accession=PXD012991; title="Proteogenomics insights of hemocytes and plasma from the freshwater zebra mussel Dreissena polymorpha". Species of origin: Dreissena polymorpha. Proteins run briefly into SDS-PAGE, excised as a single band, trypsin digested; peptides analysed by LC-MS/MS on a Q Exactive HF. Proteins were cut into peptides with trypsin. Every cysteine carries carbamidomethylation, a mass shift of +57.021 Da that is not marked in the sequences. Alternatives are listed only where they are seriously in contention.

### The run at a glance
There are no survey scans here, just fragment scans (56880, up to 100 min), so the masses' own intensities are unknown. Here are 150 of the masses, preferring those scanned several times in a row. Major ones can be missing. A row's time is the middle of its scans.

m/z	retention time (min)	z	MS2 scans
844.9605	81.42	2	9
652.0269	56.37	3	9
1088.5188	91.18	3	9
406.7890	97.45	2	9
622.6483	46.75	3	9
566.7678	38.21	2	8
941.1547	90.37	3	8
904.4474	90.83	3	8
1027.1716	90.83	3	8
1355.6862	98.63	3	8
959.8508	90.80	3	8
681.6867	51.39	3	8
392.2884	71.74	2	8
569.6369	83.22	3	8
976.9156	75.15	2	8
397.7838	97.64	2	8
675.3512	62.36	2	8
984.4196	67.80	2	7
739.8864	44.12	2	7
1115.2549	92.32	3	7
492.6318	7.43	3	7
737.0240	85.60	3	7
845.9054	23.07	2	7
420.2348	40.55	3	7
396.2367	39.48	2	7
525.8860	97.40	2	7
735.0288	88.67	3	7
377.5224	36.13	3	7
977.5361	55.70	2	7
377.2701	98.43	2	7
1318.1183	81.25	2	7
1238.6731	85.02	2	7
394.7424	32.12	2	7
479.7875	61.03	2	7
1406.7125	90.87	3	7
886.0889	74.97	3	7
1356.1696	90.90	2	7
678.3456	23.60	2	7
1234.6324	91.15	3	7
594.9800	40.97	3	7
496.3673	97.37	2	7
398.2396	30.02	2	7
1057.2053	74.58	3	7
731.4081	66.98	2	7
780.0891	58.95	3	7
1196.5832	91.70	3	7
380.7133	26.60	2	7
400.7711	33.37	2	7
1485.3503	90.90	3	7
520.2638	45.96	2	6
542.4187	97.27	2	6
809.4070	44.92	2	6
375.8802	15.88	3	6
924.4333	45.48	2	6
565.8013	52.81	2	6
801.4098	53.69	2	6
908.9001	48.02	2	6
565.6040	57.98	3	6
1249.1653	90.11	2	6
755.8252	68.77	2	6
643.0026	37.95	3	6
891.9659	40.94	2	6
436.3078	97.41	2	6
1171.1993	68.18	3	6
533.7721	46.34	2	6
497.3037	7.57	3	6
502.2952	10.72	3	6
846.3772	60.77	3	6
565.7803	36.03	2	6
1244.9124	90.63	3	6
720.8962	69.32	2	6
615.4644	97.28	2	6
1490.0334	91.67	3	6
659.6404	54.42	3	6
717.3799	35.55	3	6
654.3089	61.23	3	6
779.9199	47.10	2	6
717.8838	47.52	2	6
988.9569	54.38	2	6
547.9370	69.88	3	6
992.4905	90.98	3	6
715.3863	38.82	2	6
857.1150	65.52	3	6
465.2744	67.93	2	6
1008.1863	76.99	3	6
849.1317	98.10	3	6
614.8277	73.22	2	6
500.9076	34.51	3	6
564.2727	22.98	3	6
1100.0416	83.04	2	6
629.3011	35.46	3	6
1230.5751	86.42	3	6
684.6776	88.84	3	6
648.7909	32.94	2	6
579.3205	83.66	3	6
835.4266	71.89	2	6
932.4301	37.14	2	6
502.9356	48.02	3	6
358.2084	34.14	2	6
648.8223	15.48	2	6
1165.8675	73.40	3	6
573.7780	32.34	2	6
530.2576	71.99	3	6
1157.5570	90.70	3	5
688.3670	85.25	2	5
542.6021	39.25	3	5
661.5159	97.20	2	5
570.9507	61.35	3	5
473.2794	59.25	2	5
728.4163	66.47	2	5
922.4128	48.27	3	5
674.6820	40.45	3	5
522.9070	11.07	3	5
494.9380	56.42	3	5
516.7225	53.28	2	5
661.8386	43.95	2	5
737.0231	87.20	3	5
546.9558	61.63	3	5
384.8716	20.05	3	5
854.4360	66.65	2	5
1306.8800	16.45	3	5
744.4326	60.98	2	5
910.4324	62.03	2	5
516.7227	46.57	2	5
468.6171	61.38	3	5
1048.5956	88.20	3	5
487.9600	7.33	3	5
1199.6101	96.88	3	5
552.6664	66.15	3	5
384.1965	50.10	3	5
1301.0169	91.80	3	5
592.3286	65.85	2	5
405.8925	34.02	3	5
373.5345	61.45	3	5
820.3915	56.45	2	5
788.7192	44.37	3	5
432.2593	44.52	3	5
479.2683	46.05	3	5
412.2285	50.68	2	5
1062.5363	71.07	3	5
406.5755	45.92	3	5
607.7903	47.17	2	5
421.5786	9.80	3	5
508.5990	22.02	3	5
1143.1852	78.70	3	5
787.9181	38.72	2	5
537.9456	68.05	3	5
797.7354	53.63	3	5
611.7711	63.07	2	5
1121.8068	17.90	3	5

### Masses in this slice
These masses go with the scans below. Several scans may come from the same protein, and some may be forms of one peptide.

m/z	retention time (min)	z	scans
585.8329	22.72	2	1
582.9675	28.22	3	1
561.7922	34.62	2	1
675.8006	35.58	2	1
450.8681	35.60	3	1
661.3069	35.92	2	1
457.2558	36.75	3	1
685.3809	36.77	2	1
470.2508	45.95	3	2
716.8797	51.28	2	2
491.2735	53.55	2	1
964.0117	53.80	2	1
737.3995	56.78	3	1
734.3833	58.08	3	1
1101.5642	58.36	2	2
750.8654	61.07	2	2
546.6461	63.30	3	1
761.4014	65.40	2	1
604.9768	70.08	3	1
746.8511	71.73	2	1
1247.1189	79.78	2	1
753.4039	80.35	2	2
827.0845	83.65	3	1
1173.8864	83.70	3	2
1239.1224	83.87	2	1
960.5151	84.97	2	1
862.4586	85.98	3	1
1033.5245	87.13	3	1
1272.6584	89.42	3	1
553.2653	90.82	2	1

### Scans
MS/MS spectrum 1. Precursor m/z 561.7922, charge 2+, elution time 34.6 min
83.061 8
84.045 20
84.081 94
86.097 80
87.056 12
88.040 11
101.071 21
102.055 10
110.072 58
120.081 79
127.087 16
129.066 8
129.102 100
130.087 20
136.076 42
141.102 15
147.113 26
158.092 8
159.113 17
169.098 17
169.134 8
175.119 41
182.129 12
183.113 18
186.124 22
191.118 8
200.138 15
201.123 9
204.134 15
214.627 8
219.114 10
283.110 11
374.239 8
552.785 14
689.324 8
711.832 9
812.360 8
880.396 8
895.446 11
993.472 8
Peak annotations:
  147.113 y1 +K
  895.446 y8
  129.102 y1-18
  130.087 y1-17
  101.071 a1
  200.138 a2
  552.785 precursor-18(2+)
  84.045 immonium E-18
  84.081 immonium K-17
  86.097 immonium L/I
  87.056 immonium N
  102.055 immonium E
  136.076 immonium Y
Candidate: QVGANIETYK
Reliability: low
From: Multifunctional fusion protein (DPMN_190685, A0A9D3Y1P5), if the peptide is right

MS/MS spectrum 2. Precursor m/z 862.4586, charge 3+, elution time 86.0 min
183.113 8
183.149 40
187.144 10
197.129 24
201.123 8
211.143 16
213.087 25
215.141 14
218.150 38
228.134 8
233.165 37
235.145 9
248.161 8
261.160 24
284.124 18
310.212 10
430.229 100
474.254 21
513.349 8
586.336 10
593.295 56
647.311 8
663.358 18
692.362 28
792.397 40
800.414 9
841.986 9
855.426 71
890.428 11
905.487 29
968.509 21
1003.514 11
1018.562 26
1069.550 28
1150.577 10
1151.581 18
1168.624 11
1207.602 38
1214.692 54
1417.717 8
Peak annotations:
  218.150 y2 +AK
  430.229 y4 +PD
  593.295 y5 +Y
  692.362 y6 +V
  855.426 y7 +Y
  968.509 y8 +I
  1069.550 y9 +T
  1168.624 y10 +V
  890.428 b7
  1003.514 b8 +I
  1150.577 b9 +F
  1207.602 b10 +G
  201.123 y2-17
  183.149 int. PI-28
  187.144 int. TI-28
  197.129 int. TI-18
  211.143 int. PI
  213.087 int. PD
  215.141 int. TI
  233.165 int. LF-28
  261.160 int. LF
  284.124 int. PDA
  310.212 int. PIV
Candidate: DKLFQEEIFGPIVTIYVYPDAK
Reliability: very high
From: Multifunctional fusion protein (DPMN_190685, A0A9D3Y1P5)

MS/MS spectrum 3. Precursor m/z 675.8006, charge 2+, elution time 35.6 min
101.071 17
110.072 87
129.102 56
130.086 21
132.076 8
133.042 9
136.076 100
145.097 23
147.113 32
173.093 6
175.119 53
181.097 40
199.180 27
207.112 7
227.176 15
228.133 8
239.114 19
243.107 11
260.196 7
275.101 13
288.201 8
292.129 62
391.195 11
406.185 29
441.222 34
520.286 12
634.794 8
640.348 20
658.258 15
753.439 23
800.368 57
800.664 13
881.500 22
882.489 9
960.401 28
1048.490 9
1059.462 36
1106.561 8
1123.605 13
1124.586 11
Peak annotations:
  175.119 y1 +R
  441.222 y3 +HE
  800.368 y6 +PFD
  960.401 y7 +C
  1059.462 y8 +V
  292.129 b2 +YQ
  391.195 b3 +V
  275.101 b2-17
  228.133 int. QV
  101.071 immonium Q
  110.072 immonium H
  133.042 immonium C(cam)
  136.076 immonium Y
Candidate: YQVCPFDHER
Reliability: very high
From: Multifunctional fusion protein (DPMN_190685, A0A9D3Y1P5)

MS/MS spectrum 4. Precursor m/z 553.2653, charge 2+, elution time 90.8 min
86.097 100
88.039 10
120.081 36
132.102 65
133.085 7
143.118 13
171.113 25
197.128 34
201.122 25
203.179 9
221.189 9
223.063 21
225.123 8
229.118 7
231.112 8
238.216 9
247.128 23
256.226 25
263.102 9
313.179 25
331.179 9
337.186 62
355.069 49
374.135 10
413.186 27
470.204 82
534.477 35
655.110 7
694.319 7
Peak annotations:
  132.102 y1 +L
  247.128 y2 +D
  225.123 b2 +[Gln->pyro-Glu]-QI
  413.186 b4 +GM
  470.204 b5 +G
  229.118 y2-18
  694.319 b7-18
  197.128 a2
  143.118 int. IG-28
  171.113 int. IG
  263.102 int. FD
  86.097 immonium L/I
  88.039 immonium D
  120.081 immonium F
Candidate: [Gln->pyro-Glu]-QIGMGLEFDL
Reliability: very high
From: Voltage-dependent anion-selective channel protein 2 (DPMN_181893, A0A9D4DEK2)

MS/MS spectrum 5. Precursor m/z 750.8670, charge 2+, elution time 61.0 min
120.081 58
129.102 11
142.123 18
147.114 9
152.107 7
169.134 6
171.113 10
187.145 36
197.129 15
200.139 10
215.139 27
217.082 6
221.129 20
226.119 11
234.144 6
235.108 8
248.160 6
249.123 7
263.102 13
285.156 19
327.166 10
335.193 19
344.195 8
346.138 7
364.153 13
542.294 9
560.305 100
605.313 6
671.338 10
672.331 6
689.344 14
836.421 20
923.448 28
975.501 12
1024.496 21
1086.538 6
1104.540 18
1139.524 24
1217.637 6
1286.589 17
Peak annotations:
  147.114 y1 +K
  234.144 y2 +S
  335.193 y3 +T
  560.305 y5 +PQ
  689.344 y6 +E
  836.421 y7 +F
  923.448 y8 +S
  1024.496 y9 +T
  1139.524 y10 +D
  1286.589 y11 +F
  215.139 b2 +LT
  129.102 y1-18
  542.294 y5-18
  671.338 y6-18
  197.129 b2-18
  344.195 b3-18
  187.145 a2
  217.082 int. DT
  221.129 int. TF-28
  226.119 int. PQ
  235.108 int. SF
  249.123 int. TF
  263.102 int. FD
  327.166 int. PQT
  346.138 int. TFD-18
  364.153 int. TFD
  120.081 immonium F
Candidate: LTFDTSFEPQTSK
Reliability: very high
From: Voltage-dependent anion-selective channel protein 2 (DPMN_181893, A0A9D4DEK2)
Probable second peptide in the scan: VANLEEQLDLETK/2 at m/z 751.39, with b2 171.113, y2 248.160, b3 285.156, y5 605.313, y8 975.501, y9 1104.540

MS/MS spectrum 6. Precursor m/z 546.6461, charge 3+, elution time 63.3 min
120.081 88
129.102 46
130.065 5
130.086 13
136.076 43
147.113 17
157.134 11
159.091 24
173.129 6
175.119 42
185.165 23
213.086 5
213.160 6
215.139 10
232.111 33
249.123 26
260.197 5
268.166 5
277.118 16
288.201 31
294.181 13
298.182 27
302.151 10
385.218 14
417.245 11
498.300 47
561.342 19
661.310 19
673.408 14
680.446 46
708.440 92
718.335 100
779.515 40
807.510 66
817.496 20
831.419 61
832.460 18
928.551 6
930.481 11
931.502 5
Peak annotations:
  175.119 y1 +R
  288.201 y2 +I
  417.245 y3 +E
  661.310 y5 +DE
  718.335 y6 +G
  831.419 y7 +I
  930.481 y8 +V
  385.218 b3 +IRD
  498.300 b4 +I
  298.182 b5(2+) +P
  708.440 b6 +I
  807.510 b7 +V
  680.446 a6
  779.515 a7
  185.165 int. IV-28
  213.160 int. IV
Candidate: IRDIPIVIGDEEIR
Reliability: very high
From: Multifunctional fusion protein (DPMN_190685, A0A9D3Y1P5)

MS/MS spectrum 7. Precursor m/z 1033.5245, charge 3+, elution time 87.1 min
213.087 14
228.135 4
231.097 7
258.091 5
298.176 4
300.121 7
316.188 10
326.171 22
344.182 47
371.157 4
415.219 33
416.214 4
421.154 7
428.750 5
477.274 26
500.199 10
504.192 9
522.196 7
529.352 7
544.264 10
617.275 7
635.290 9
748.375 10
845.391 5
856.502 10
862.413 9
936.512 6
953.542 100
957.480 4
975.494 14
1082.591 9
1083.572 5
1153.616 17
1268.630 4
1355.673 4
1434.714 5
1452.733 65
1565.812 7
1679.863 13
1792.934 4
Peak annotations: none
Candidate: no reliable match

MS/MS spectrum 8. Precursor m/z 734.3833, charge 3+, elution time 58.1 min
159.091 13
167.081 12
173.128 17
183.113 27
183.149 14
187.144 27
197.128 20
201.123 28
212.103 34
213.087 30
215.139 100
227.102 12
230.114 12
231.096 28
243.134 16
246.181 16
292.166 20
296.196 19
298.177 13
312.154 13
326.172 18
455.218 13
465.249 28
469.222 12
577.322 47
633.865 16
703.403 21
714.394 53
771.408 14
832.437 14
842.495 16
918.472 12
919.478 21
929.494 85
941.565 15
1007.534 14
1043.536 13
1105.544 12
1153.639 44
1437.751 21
Peak annotations:
  703.403 y6
  832.437 y7 +E
  929.494 y8 +P
  465.249 y8(2+)
  1043.536 y9 +N
  1437.751 y13
  243.134 b2 +EI
  326.172 b3-18
  455.218 b4-18
  215.139 a2
  298.177 int. PIS
Candidate: EITEYKPISPNPEELNSIK
Reliability: high
From: Multifunctional fusion protein (DPMN_190685, A0A9D3Y1P5)

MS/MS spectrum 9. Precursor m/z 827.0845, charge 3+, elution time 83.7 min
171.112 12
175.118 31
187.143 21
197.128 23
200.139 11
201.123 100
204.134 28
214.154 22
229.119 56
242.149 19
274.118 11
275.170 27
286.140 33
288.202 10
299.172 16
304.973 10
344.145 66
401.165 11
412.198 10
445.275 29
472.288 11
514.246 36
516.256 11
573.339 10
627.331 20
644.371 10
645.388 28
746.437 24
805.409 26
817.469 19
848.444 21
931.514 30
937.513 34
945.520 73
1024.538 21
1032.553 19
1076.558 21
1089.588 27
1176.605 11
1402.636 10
Peak annotations:
  204.134 y2 +GK
  275.170 y3 +A
  445.275 y5 +GL
  645.388 y7 +SL
  746.437 y8 +T
  817.469 y9 +A
  931.514 y10 +N
  1032.553 y11 +T
  1089.588 y12 +G
  229.119 b2 +DL
  344.145 b3 +D
  514.246 b5 +LG
  627.331 b6 +I
  201.123 a2
  171.112 int. LG
  214.154 int. IQ-28
  242.149 int. IQ
  274.118 int. SW
  286.140 int. DLG
  299.172 int. GIQ
Candidate: DLDLGIQMSWTQGTNATSLGLAGK isolated at M+2
Reliability: high
From: Voltage-dependent anion-selective channel protein 2 (DPMN_181893, A0A9D4DEK2)

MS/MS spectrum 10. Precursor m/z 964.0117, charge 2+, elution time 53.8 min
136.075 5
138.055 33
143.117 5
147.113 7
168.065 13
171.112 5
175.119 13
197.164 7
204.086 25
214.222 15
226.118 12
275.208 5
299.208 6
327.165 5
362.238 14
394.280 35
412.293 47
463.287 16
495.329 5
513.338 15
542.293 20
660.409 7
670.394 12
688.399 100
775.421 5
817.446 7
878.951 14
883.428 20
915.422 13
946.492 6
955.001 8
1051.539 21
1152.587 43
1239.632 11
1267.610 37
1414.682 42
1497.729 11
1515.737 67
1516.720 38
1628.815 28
Peak annotations:
  147.113 y1 +K
  275.208 y2 +K
  362.238 y3 +S
  463.287 y4 +T
  688.399 y6 +PQ
  817.446 y7 +E
  1051.539 y9 +SF
  1152.587 y10 +T
  1267.610 y11 +D
  1414.682 y12 +F
  1515.737 y13 +T
  1628.815 y14 +L
  878.951 y15(2+) +K
  171.112 b2 +GL
  299.208 b3 +K
  412.293 b4 +L
  513.338 b5 +T
  660.409 b6 +F
  775.421 b7 +D
  1239.632 b11
  670.394 y6-18
  1497.729 y13-18
  394.280 b4-18
  495.329 b5-18
  946.492 b9-17
  143.117 a2
  955.001 precursor-18(2+)
  226.118 int. PQ
  327.165 int. PQT
  542.293 int. PQTSK
Candidate: GLKLTFDTSFEPQTSKK
Reliability: very high
From: Voltage-dependent anion-selective channel protein 2 (DPMN_181893, A0A9D4DEK2)

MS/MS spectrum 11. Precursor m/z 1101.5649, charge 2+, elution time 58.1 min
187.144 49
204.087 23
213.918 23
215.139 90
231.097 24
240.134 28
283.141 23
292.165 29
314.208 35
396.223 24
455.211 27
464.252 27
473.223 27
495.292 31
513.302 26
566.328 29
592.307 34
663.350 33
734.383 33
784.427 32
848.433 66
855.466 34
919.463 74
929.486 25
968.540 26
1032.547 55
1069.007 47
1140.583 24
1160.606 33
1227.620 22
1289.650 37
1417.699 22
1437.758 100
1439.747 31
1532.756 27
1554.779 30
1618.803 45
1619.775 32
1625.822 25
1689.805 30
Peak annotations:
  929.486 y8
  1140.583 y10 +PN
  1227.620 y11 +S
  1437.758 y13 +PI
  473.223 b4
  455.211 b4-18
  215.139 a2
Candidate: EITEYKPISPNPEELNSIK isolated at M+1
Reliability: moderate
From: Multifunctional fusion protein (DPMN_190685, A0A9D3Y1P5), if the peptide is right

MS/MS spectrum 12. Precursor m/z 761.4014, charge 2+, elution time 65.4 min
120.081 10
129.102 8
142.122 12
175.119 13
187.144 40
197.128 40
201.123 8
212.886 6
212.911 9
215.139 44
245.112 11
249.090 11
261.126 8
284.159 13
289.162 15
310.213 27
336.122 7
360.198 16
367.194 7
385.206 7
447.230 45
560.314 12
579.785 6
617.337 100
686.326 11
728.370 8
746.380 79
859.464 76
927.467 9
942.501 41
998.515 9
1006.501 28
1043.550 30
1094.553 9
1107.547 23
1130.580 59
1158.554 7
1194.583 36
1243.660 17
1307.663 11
Peak annotations:
  175.119 y1 +R
  289.162 y3 +GG
  360.198 y4 +A
  447.230 y5 +S
  560.314 y6 +L
  617.337 y7 +G
  746.380 y8 +E
  859.464 y9 +L
  1006.501 y10 +M[Oxidation]
  1107.547 y11 +T
  1194.583 y12 +S
  1307.663 y13 +L
  215.139 b2 +LT
  728.370 y8-18
  942.501 y10-64
  1043.550 y11-64
  1130.580 y12-64
  1243.660 y13-64
  197.128 b2-18
  310.213 b3-18
  187.144 a2
  201.123 int. LS
  249.090 int. TM[Oxidation]
  261.126 int. M[Oxidation]L
  336.122 int. STM[Oxidation]
Candidate: LTLSTM[Oxidation]LEGLSAGGR
Reliability: very high
From: Voltage-dependent anion-selective channel protein 2 (DPMN_181893, A0A9D4DEK2)

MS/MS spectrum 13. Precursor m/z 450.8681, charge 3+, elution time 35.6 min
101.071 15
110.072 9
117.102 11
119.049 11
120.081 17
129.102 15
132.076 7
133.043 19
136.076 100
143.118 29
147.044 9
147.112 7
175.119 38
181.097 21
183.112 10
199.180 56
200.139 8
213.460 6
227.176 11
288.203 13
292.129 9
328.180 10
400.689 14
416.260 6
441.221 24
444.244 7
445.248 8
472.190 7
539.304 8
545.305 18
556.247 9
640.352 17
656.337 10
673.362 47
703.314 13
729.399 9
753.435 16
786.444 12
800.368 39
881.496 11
The same neutral mass as scan 3, in a different charge state and at about the same time. Shared peaks include scan 3's b2, y1, y3 and y6.
Peak annotations:
  175.119 y1 +R
  441.221 y3 +HE
  556.247 y4 +D
  703.314 y5 +F
  800.368 y6 +P
  400.689 y6(2+)
  292.129 b2 +YQ
  472.190 y7-17(2+)
  101.071 immonium Q
  110.072 immonium H
  120.081 immonium F
  133.043 immonium C(cam)
  136.076 immonium Y
Candidate: YQVCPFDHER
Reliability: very high
From: Multifunctional fusion protein (DPMN_190685, A0A9D3Y1P5)

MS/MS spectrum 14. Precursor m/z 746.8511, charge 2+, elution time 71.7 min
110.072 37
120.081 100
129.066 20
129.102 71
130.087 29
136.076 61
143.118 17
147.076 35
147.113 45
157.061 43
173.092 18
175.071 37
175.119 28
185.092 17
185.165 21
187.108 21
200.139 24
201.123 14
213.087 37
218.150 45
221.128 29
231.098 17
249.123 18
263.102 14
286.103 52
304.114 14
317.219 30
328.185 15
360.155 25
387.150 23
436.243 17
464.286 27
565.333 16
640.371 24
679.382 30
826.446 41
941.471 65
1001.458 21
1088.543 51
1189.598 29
Peak annotations:
  147.113 y1 +K
  218.150 y2 +A
  317.219 y3 +V
  464.286 y4 +F
  565.333 y5 +T
  679.382 y6 +N
  826.446 y7 +F
  941.471 y8 +D
  1088.543 y9 +F
  1189.598 y10 +T
  175.071 b2 +SS
  304.114 b3 +E
  129.102 y1-18
  130.087 y1-17
  200.139 y2-18
  201.123 y2-17
  157.061 b2-18
  286.103 b3-18
  387.150 b4-18
  147.076 a2
  213.087 int. ET-18
  221.128 int. TF-28
  231.098 int. ET
  249.123 int. TF
  263.102 int. FD
  120.081 immonium F
Candidate: SSETFDFNTFVAK
Reliability: very high
From: Multifunctional fusion protein (DPMN_190685, A0A9D3Y1P5)

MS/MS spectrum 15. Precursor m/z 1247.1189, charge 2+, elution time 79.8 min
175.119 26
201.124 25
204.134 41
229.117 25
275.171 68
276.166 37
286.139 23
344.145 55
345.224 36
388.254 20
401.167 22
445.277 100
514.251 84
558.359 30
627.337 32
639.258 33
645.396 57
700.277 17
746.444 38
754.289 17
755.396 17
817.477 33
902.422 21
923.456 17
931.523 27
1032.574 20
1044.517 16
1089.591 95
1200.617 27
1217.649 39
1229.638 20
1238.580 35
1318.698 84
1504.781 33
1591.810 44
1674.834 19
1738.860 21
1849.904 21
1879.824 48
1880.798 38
Peak annotations:
  204.134 y2 +GK
  275.171 y3 +A
  388.254 y4 +L
  445.277 y5 +G
  558.359 y6 +L
  645.396 y7 +S
  746.444 y8 +T
  817.477 y9 +A
  931.523 y10 +N
  1032.574 y11 +T
  1089.591 y12 +G
  1217.649 y13 +Q
  1318.698 y14 +T
  1504.781 y15 +W
  1591.810 y16 +S
  1738.860 y17 +M[Oxidation]
  229.117 b2 +DL
  344.145 b3 +D
  514.251 b5 +LG
  627.337 b6 +I
  755.396 b7 +Q
  902.422 b8 +M[Oxidation]
  1200.617 y13-17
  1849.904 y18-17
  201.124 a2
  286.139 int. DLG
Candidate: DLDLGIQM[Oxidation]SWTQGTNATSLGLAGK
Reliability: very high
From: Voltage-dependent anion-selective channel protein 2 (DPMN_181893, A0A9D4DEK2)

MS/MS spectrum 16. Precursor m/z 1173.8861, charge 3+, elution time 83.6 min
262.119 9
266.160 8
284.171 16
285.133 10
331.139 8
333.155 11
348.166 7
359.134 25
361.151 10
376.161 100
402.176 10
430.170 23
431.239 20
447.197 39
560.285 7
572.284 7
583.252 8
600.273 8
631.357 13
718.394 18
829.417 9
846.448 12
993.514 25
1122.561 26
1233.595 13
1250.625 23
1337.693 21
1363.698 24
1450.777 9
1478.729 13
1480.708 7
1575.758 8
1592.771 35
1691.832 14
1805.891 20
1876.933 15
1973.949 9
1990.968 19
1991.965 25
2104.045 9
Peak annotations:
  284.171 y2 +HK
  431.239 y3 +F
  631.357 y5 +SI
  718.394 y6 +S
  846.448 y7 +Q
  993.514 y8 +F
  1122.561 y9 +E
  1250.625 y10 +Q
  1363.698 y11 +L
  1478.729 y12 +D
  1592.771 y13 +N
  1691.832 y14 +V
  1805.891 y15 +N
  1876.933 y16 +A
  1990.968 y17 +N
  2104.045 y18 +L
  1480.708 y26(2+)
  376.161 b3 +NNF
  447.197 b4 +A
  560.285 b5 +L
  266.160 y2-18
  829.417 y7-17
  1233.595 y10-17
  1575.758 y13-17
  1973.949 y17-17
  359.134 b3-17
  430.170 b4-17
  600.273 b6-17
  348.166 a3
  262.119 int. NF
  285.133 int. FH
  333.155 int. NFA
  1991.965 y17 iso1
Candidate: NNFALGYSADDFTLNANVNDLQEFQSSIFHK
Reliability: very high
From: Voltage-dependent anion-selective channel protein 2 (DPMN_181893, A0A9D4DEK2)

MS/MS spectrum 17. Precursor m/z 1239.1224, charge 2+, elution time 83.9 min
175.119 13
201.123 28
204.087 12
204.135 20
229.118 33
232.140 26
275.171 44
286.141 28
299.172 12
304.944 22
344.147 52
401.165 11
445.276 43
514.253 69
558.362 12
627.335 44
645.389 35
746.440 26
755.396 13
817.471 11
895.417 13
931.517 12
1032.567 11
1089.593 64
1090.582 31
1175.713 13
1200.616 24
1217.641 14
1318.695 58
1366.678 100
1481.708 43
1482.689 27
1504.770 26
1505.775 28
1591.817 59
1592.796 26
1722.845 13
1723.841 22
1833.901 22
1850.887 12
Against scan 15, the neutral mass is about 15.99 Da lighter. The peaks in common include scan 15's y9, y10, y11, y12, y13, y14, y15 and y16. Shifted by that mass: scan 15's y17 to 1722.845.
Peak annotations:
  204.135 y2 +GK
  275.171 y3 +A
  445.276 y5 +GL
  558.362 y6 +L
  645.389 y7 +S
  746.440 y8 +T
  817.471 y9 +A
  931.517 y10 +N
  1032.567 y11 +T
  1089.593 y12 +G
  1217.641 y13 +Q
  1318.695 y14 +T
  1504.770 y15 +W
  1591.817 y16 +S
  1722.845 y17 +M
  1850.887 y18 +Q
  229.118 b2 +DL
  344.147 b3 +D
  514.253 b5 +LG
  627.335 b6 +I
  755.396 b7 +Q
  1200.616 y13-17
  1833.901 y18-17
  201.123 a2
  286.141 int. DLG
  299.172 int. GIQ
  1505.775 y15 iso1
  1723.841 y17 iso1
Candidate: DLDLGIQMSWTQGTNATSLGLAGK
Reliability: very high
From: Voltage-dependent anion-selective channel protein 2 (DPMN_181893, A0A9D4DEK2)

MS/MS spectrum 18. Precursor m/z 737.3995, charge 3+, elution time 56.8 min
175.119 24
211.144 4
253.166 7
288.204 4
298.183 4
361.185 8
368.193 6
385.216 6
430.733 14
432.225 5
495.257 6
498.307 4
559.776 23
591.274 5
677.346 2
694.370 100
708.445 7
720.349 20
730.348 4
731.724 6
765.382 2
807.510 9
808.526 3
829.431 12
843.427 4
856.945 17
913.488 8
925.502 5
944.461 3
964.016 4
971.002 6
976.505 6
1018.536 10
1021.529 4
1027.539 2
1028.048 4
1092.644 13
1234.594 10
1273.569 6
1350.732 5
Compared with scan 6, the neutral mass is about 572.26 Da heavier. Recurring here: that scan's b3, b4, b5(2+), b6, b7 and y1.
Peak annotations:
  175.119 y1 +R
  361.185 y3 +GE
  591.274 y5 +TE
  430.733 y7(2+) +IR
  495.257 y8(2+) +E
  559.776 y9(2+) +E
  856.945 y15(2+)
  913.488 y16(2+) +I
  971.002 y17(2+) +D
  385.216 b3 +IRD
  498.307 b4 +I
  298.183 b5(2+) +P
  708.445 b6 +I
  807.510 b7 +V
  1092.644 b10 +IGD
  1350.732 b12 +EE
  925.502 b16(2+)
  1018.536 b18(2+) +GE
  730.348 y6-17
  843.427 y7-17
  1273.569 y11-17
  253.166 b2-17
  368.193 b3-17
  731.724 precursor-17(3+)
  211.144 int. IP
Candidate: IRDIPIVIGDEEIRTEGER
Reliability: very high
From: Multifunctional fusion protein (DPMN_190685, A0A9D3Y1P5)

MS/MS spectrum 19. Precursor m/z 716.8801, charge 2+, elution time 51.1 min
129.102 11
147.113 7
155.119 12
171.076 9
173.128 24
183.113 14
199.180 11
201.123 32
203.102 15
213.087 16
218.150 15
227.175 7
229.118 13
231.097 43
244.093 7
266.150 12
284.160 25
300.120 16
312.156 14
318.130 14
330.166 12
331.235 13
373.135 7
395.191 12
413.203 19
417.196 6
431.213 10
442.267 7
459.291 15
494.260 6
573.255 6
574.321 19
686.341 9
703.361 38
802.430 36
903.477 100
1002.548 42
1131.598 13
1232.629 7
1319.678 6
Peak annotations:
  147.113 y1 +K
  218.150 y2 +A
  331.235 y3 +L
  459.291 y4 +Q
  574.321 y5 +D
  703.361 y6 +E
  802.430 y7 +V
  903.477 y8 +T
  1002.548 y9 +V
  1131.598 y10 +E
  1232.629 y11 +T
  1319.678 y12 +S
  201.123 b2 +LS
  431.213 b4 +TE
  129.102 y1-18
  442.267 y4-17
  686.341 y6-17
  183.113 b2-18
  284.160 b3-18
  413.203 b4-18
  173.128 a2
  203.102 int. TE-28
  213.087 int. TE-18
  229.118 int. EV
  231.097 int. TE
  244.093 int. DQ
  300.120 int. STE-18
  312.156 int. TEV-18
  318.130 int. STE
  330.166 int. TEV
  373.135 int. EDQ
  417.196 int. STEV
Candidate: LSTEVTVEDQLAK
Reliability: very high
From: Voltage-dependent anion-selective channel protein 2 (DPMN_181893, A0A9D4DEK2)

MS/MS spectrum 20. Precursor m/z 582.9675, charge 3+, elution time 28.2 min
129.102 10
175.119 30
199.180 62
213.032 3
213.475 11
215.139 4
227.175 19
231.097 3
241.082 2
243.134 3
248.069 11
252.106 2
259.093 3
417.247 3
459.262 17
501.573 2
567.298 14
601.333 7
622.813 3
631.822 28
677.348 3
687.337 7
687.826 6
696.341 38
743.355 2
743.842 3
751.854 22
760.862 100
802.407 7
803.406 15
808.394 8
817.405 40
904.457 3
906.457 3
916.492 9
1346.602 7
Peak annotations:
  175.119 y1 +R
  696.341 y10(2+)
  760.862 y11(2+) +E
  817.405 y12(2+) +L
  227.175 b2 +LL
  1346.602 b10
  687.337 y10-18(2+)
  687.826 y10-17(2+)
  751.854 y11-18(2+)
  808.394 y12-18(2+)
  199.180 a2
  215.139 int. LE-28
  243.134 int. LE
Candidate: LLEYNFSRYCILR
Reliability: moderate
Alternative assignments: LIERERNGEM[Oxidation]INTR [very low]

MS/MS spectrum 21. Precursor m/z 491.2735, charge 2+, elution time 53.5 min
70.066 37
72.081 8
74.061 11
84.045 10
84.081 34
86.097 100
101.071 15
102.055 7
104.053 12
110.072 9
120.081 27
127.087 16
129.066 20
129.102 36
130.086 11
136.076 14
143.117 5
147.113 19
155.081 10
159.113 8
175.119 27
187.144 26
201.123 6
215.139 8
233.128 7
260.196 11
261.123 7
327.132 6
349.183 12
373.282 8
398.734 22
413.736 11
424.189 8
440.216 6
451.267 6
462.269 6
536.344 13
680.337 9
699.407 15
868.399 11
Peak annotations:
  147.113 y1 +K
  260.196 y2 +L
  373.282 y3 +L
  536.344 y4 +Y
  699.407 y5 +Y
  398.734 y6(2+) +P
  129.066 b2 +AG
  129.102 y1-18
  130.086 y1-17
  101.071 a2
  127.087 int. GP-28
  155.081 int. GP
  233.128 int. PY-28
  261.123 int. PY
  327.132 int. YY
  424.189 int. PYY
  440.216 int. YYL
  70.066 immonium P
  84.081 immonium K-17
  86.097 immonium L/I
  136.076 immonium Y
Candidate: AGGPYYLLK
Reliability: very high
From: Multifunctional fusion protein (DPMN_190685, A0A9D3Y1P5)

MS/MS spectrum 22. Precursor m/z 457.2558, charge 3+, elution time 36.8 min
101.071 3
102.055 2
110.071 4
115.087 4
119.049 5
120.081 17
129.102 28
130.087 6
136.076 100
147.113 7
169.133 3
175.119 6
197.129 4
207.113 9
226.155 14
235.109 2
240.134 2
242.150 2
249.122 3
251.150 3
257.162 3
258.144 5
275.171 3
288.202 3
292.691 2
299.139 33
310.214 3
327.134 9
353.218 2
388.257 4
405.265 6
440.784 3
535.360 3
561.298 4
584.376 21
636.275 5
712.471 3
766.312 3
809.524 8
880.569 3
Peak annotations:
  147.113 y1 +K
  275.171 y2 +Q
  388.257 y3 +I
  584.376 y5 +PV
  292.691 y5(2+)
  712.471 y6 +K
  809.524 y7 +P
  405.265 y7(2+)
  880.569 y8 +A
  440.784 y8(2+)
  327.134 b2 +YY
  129.102 y1-18
  130.087 y1-17
  257.162 y2-18
  258.144 y2-17
  299.139 a2
  169.133 int. PV-28
  197.129 int. PV
  207.113 int. YA-28
  226.155 int. PK
  235.109 int. YA
  242.150 int. IQ
  310.214 int. PVI
  535.360 int. PKPVI
  101.071 immonium Q
  136.076 immonium Y
Candidate: YYYAPKPVIQK
Reliability: very high
From: Multifunctional fusion protein (DPMN_190685, A0A9D3Y1P5)

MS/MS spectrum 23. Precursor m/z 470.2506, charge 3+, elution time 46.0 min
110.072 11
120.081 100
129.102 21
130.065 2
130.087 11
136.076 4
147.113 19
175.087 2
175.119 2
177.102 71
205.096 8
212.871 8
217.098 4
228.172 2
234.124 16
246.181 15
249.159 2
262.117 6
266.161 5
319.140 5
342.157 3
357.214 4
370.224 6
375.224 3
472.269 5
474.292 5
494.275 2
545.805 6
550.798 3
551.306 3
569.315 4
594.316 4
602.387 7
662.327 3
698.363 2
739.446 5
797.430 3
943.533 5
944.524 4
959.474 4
Peak annotations:
  147.113 y1 +K
  246.181 y2 +V
  375.224 y3 +E
  474.292 y4 +V
  602.387 y5 +K
  739.446 y6 +H
  370.224 y6(2+)
  943.533 y8 +GF
  472.269 y8(2+)
  545.805 y9(2+) +F
  205.096 b2 +GF
  319.140 b3 +N
  129.102 y1-18
  130.087 y1-17
  228.172 y2-18
  357.214 y3-18
  594.316 y10-17(2+)
  177.102 a2
  234.124 int. FN-28
  262.117 int. FN
  266.161 int. HK
  342.157 int. GFH
  494.275 int. HKVE
  110.072 immonium H
  120.081 immonium F
Candidate: GFNFGFHKVEVK
Reliability: very high
From: Voltage-dependent anion-selective channel protein 2 (DPMN_181893, A0A9D4DEK2)

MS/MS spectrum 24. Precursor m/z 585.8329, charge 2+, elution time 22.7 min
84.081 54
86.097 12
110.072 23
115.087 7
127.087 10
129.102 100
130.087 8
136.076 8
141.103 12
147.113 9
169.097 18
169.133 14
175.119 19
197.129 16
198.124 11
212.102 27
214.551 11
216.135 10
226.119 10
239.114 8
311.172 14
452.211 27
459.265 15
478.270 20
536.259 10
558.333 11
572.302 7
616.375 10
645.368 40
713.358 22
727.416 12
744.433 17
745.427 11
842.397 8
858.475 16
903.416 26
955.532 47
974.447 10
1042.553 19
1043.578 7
Peak annotations:
  175.119 y1 +R
  459.265 y5
  558.333 y6 +V
  645.368 y7 +S
  744.433 y8 +V
  858.475 y9 +N
  955.532 y10 +P
  478.270 y10(2+)
  1042.553 y11 +S
  216.135 b2 +KS
  727.416 y8-17
  198.124 b2-18
  311.172 int. PNV
  84.081 immonium K-17
Candidate: KSPNVSVVAGGR
Reliability: very high
From: Multifunctional fusion protein (DPMN_190685, A0A9D3Y1P5)

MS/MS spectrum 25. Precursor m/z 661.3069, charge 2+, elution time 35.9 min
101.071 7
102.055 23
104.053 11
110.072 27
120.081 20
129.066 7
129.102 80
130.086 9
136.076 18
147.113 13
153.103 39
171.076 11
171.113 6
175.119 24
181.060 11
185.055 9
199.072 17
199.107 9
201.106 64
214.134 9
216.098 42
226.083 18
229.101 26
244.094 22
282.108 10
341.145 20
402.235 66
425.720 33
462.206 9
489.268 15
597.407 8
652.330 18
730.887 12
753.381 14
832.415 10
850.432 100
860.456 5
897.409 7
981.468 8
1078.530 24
Peak annotations:
  147.113 y1 +K
  402.235 y4 +PGT
  489.268 y5 +S
  652.330 y6 +Y
  753.381 y7 +T
  850.432 y8 +P
  425.720 y8(2+)
  981.468 y9 +M
  1078.530 y10 +P
  244.094 b2 +NE
  341.145 b3 +P
  129.102 y1-18
  130.086 y1-17
  832.415 y8-18
  226.083 b2-18
  216.098 a2
  171.113 int. PT-28
  199.107 int. PT
  201.106 int. PM-28
  229.101 int. PM
  102.055 immonium E
  104.053 immonium M
  136.076 immonium Y
Candidate: NEPMPTYSPGTK
Reliability: very high
From: Multifunctional fusion protein (DPMN_190685, A0A9D3Y1P5)

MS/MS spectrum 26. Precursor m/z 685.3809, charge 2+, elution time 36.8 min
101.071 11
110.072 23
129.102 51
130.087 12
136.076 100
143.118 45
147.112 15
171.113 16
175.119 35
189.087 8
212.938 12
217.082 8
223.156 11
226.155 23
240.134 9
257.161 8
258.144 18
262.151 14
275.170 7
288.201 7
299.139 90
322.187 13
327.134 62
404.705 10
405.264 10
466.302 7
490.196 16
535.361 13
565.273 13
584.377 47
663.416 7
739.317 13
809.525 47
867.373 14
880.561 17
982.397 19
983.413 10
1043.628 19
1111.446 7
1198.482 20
The same neutral mass as scan 22, at another charge and at about the same time. The peaks in common include scan 22's b2, y1, y2, y5, y7, y7(2+) and y8.
Peak annotations:
  147.112 y1 +K
  275.170 y2 +Q
  584.377 y5 +PVI
  809.525 y7 +PK
  405.264 y7(2+)
  880.561 y8 +A
  1043.628 y9 +Y
  327.134 b2 +YY
  490.196 b3 +Y
  129.102 y1-18
  130.087 y1-17
  257.161 y2-18
  258.144 y2-17
  299.139 a2
  226.155 int. PK
  535.361 int. PKPVI
  663.416 int. PKPVIQ
  101.071 immonium Q
  136.076 immonium Y
Candidate: YYYAPKPVIQK
Reliability: very high
From: Multifunctional fusion protein (DPMN_190685, A0A9D3Y1P5)

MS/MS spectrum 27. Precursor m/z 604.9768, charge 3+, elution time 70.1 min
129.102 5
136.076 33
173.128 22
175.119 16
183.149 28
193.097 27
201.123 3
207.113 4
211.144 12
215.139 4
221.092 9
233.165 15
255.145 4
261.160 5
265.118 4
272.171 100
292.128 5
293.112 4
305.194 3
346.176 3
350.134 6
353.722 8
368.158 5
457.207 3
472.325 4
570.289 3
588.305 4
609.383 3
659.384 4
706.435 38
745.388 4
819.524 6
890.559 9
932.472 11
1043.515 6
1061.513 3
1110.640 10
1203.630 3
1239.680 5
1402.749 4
Peak annotations:
  175.119 y1 +R
  272.171 y2 +P
  745.388 y6
  1203.630 y10
  221.092 b2 +GY
  368.158 b3 +F
  255.145 y2-17
  193.097 a2
  233.165 int. FI-28
  261.160 int. FI
  346.176 int. PTF
  588.305 int. PTFLE
  136.076 immonium Y
Candidate: GYFIEPTFLETKDPR
Reliability: high
From: Multifunctional fusion protein (DPMN_190685, A0A9D3Y1P5)

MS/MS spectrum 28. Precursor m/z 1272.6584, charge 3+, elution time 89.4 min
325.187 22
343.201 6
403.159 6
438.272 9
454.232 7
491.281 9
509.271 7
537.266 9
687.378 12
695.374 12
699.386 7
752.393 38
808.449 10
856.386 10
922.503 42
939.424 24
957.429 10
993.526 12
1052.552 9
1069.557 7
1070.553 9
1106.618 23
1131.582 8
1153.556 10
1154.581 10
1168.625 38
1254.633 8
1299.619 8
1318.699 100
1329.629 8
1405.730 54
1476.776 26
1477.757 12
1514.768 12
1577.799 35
Peak annotations:
  491.281 y5
  752.393 y7 +NF
  993.526 y10 +AGI
  1106.618 y11 +L
  1318.699 y13 +PD
  1405.730 y14 +S
  1476.776 y15 +A
  1577.799 y16 +T
  695.374 b8
  808.449 b9 +I
  922.503 b10 +N
  1069.557 b11 +F
  1168.625 b12 +V
  1052.552 b11-17
  325.187 int. PAGV
  438.272 int. PAGVI
  454.232 int. PDLAG
  537.266 int. PADGPV
  1070.553 b11 iso1
Candidate: EAGLPAGVINFVPADGPVFGDTITASPDLAGINFTGSVK isolated at M+1
Reliability: high
From: Multifunctional fusion protein (DPMN_190685, A0A9D3Y1P5)

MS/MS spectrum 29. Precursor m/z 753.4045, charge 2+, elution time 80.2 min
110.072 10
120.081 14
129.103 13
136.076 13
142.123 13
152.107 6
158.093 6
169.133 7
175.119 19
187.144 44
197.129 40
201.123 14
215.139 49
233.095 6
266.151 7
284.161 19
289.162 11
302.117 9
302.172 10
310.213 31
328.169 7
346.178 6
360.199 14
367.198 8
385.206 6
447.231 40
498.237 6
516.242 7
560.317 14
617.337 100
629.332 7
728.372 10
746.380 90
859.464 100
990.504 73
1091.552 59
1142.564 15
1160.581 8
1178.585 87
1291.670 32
Against scan 12, this peptide measures about 15.99 Da lighter. Recurring here: scan 12's y1, y3, y4, y5, y6, y7, y8 and y9. Moved by the same mass: scan 12's y10 to 990.504, y11 to 1091.552, y12 to 1178.585, y13 to 1291.670.
Peak annotations:
  175.119 y1 +R
  289.162 y3 +GG
  360.199 y4 +A
  447.231 y5 +S
  560.317 y6 +L
  617.337 y7 +G
  746.380 y8 +E
  859.464 y9 +L
  990.504 y10 +M
  1091.552 y11 +T
  1178.585 y12 +S
  1291.670 y13 +L
  215.139 b2 +LT
  158.093 y1-17
  728.372 y8-18
  1160.581 y12-18
  197.129 b2-18
  310.213 b3-18
  629.332 b6-18
  187.144 a2
  201.123 int. LS
  233.095 int. TM
  284.161 int. TLS-18
  302.172 int. TLS
  328.169 int. TML-18
  346.178 int. TML
Candidate: LTLSTMLEGLSAGGR
Reliability: very high
From: Voltage-dependent anion-selective channel protein 2 (DPMN_181893, A0A9D4DEK2)

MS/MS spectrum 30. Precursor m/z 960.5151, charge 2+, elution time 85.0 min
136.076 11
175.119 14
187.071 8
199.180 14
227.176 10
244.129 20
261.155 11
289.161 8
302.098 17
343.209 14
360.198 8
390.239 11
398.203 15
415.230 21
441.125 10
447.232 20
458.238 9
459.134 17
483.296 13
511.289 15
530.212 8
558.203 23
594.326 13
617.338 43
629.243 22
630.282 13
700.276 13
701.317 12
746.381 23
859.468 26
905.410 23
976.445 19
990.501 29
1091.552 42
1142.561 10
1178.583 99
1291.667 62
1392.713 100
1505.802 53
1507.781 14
Against scan 29, this peptide measures about 414.22 Da heavier. The peaks in common include that scan's y5, y7, y8, y9, y10, y11, y12 and y13.
Peak annotations:
  175.119 y1 +R
  289.161 y3 +GG
  360.198 y4 +A
  447.232 y5 +S
  617.338 y7 +GL
  746.381 y8 +E
  859.468 y9 +L
  990.501 y10 +M
  1091.552 y11 +T
  1178.583 y12 +S
  1291.667 y13 +L
  1392.713 y14 +T
  1505.802 y15 +L
  244.129 b3 +SGV
  415.230 b4 +K[Carbamyl]
  398.203 b4-17
  511.289 b5-17
  187.071 int. EG
Candidate: SGVK[Carbamyl]LTLSTMLEGLSAGGR
Reliability: high
From: Voltage-dependent anion-selective channel protein 2 (DPMN_181893, A0A9D4DEK2)

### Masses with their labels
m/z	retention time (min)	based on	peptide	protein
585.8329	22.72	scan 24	KSPNVSVVAGGR	Multifunctional fusion protein (A0A9D3Y1P5)
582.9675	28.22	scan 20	LLEYNFSRYCILR (uncertain)	-
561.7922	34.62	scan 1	QVGANIETYK (uncertain)	Multifunctional fusion protein (A0A9D3Y1P5), if the peptide is right
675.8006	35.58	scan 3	YQVCPFDHER	Multifunctional fusion protein (A0A9D3Y1P5)
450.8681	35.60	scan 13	YQVCPFDHER	Multifunctional fusion protein (A0A9D3Y1P5)
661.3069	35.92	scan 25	NEPMPTYSPGTK	Multifunctional fusion protein (A0A9D3Y1P5)
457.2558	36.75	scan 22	YYYAPKPVIQK	Multifunctional fusion protein (A0A9D3Y1P5)
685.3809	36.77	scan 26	YYYAPKPVIQK	Multifunctional fusion protein (A0A9D3Y1P5)
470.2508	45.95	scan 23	GFNFGFHKVEVK	Voltage-dependent anion-selective channel protein 2 (A0A9D4DEK2)
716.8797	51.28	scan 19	LSTEVTVEDQLAK	Voltage-dependent anion-selective channel protein 2 (A0A9D4DEK2)
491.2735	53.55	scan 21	AGGPYYLLK	Multifunctional fusion protein (A0A9D3Y1P5)
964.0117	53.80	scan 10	GLKLTFDTSFEPQTSKK	Voltage-dependent anion-selective channel protein 2 (A0A9D4DEK2)
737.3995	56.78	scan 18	IRDIPIVIGDEEIRTEGER	Multifunctional fusion protein (A0A9D3Y1P5)
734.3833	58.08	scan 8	EITEYKPISPNPEELNSIK	Multifunctional fusion protein (A0A9D3Y1P5)
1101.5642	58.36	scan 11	EITEYKPISPNPEELNSIK isolated at M+1 (uncertain)	Multifunctional fusion protein (A0A9D3Y1P5), if the peptide is right
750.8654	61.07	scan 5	LTFDTSFEPQTSK	Voltage-dependent anion-selective channel protein 2 (A0A9D4DEK2)
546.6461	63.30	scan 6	IRDIPIVIGDEEIR	Multifunctional fusion protein (A0A9D3Y1P5)
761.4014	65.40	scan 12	LTLSTM[Oxidation]LEGLSAGGR	Voltage-dependent anion-selective channel protein 2 (A0A9D4DEK2)
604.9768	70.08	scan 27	GYFIEPTFLETKDPR	Multifunctional fusion protein (A0A9D3Y1P5)
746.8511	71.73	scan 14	SSETFDFNTFVAK	Multifunctional fusion protein (A0A9D3Y1P5)
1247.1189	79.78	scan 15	DLDLGIQM[Oxidation]SWTQGTNATSLGLAGK	Voltage-dependent anion-selective channel protein 2 (A0A9D4DEK2)
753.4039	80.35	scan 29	LTLSTMLEGLSAGGR	Voltage-dependent anion-selective channel protein 2 (A0A9D4DEK2)
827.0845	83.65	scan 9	DLDLGIQMSWTQGTNATSLGLAGK isolated at M+2	Voltage-dependent anion-selective channel protein 2 (A0A9D4DEK2)
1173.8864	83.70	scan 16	NNFALGYSADDFTLNANVNDLQEFQSSIFHK	Voltage-dependent anion-selective channel protein 2 (A0A9D4DEK2)
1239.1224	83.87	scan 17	DLDLGIQMSWTQGTNATSLGLAGK	Voltage-dependent anion-selective channel protein 2 (A0A9D4DEK2)
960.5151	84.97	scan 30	SGVK[Carbamyl]LTLSTMLEGLSAGGR	Voltage-dependent anion-selective channel protein 2 (A0A9D4DEK2)
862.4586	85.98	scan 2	DKLFQEEIFGPIVTIYVYPDAK	Multifunctional fusion protein (A0A9D3Y1P5)
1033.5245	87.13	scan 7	not assigned	-
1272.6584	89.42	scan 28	EAGLPAGVINFVPADGPVFGDTITASPDLAGINFTGSVK isolated at M+1	Multifunctional fusion protein (A0A9D3Y1P5)
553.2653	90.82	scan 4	[Gln->pyro-Glu]-QIGMGLEFDL	Voltage-dependent anion-selective channel protein 2 (A0A9D4DEK2)

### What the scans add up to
- Scans 2, 3, 6, 8, 13, 14, 18, 21, 22, 24, 25, 26, 27 and 28: 12 peptides of Multifunctional fusion protein (DPMN_190685, A0A9D3Y1P5). These scans cover residues 24-48, 64-92, 97-107, 182-200, 255-293, 412-423, 429-465 and 535-543 of its 585 residues. Scans 1 and 11 may belong here too.
- Scans 4, 5, 9, 10, 12, 15, 16, 17, 19, 23, 29 and 30: 9 peptides of Voltage-dependent anion-selective channel protein 2 (DPMN_181893, A0A9D4DEK2). These scans cover residues 20-31, 80-109, 166-196, 200-223 and 252-280 of its 280 residues.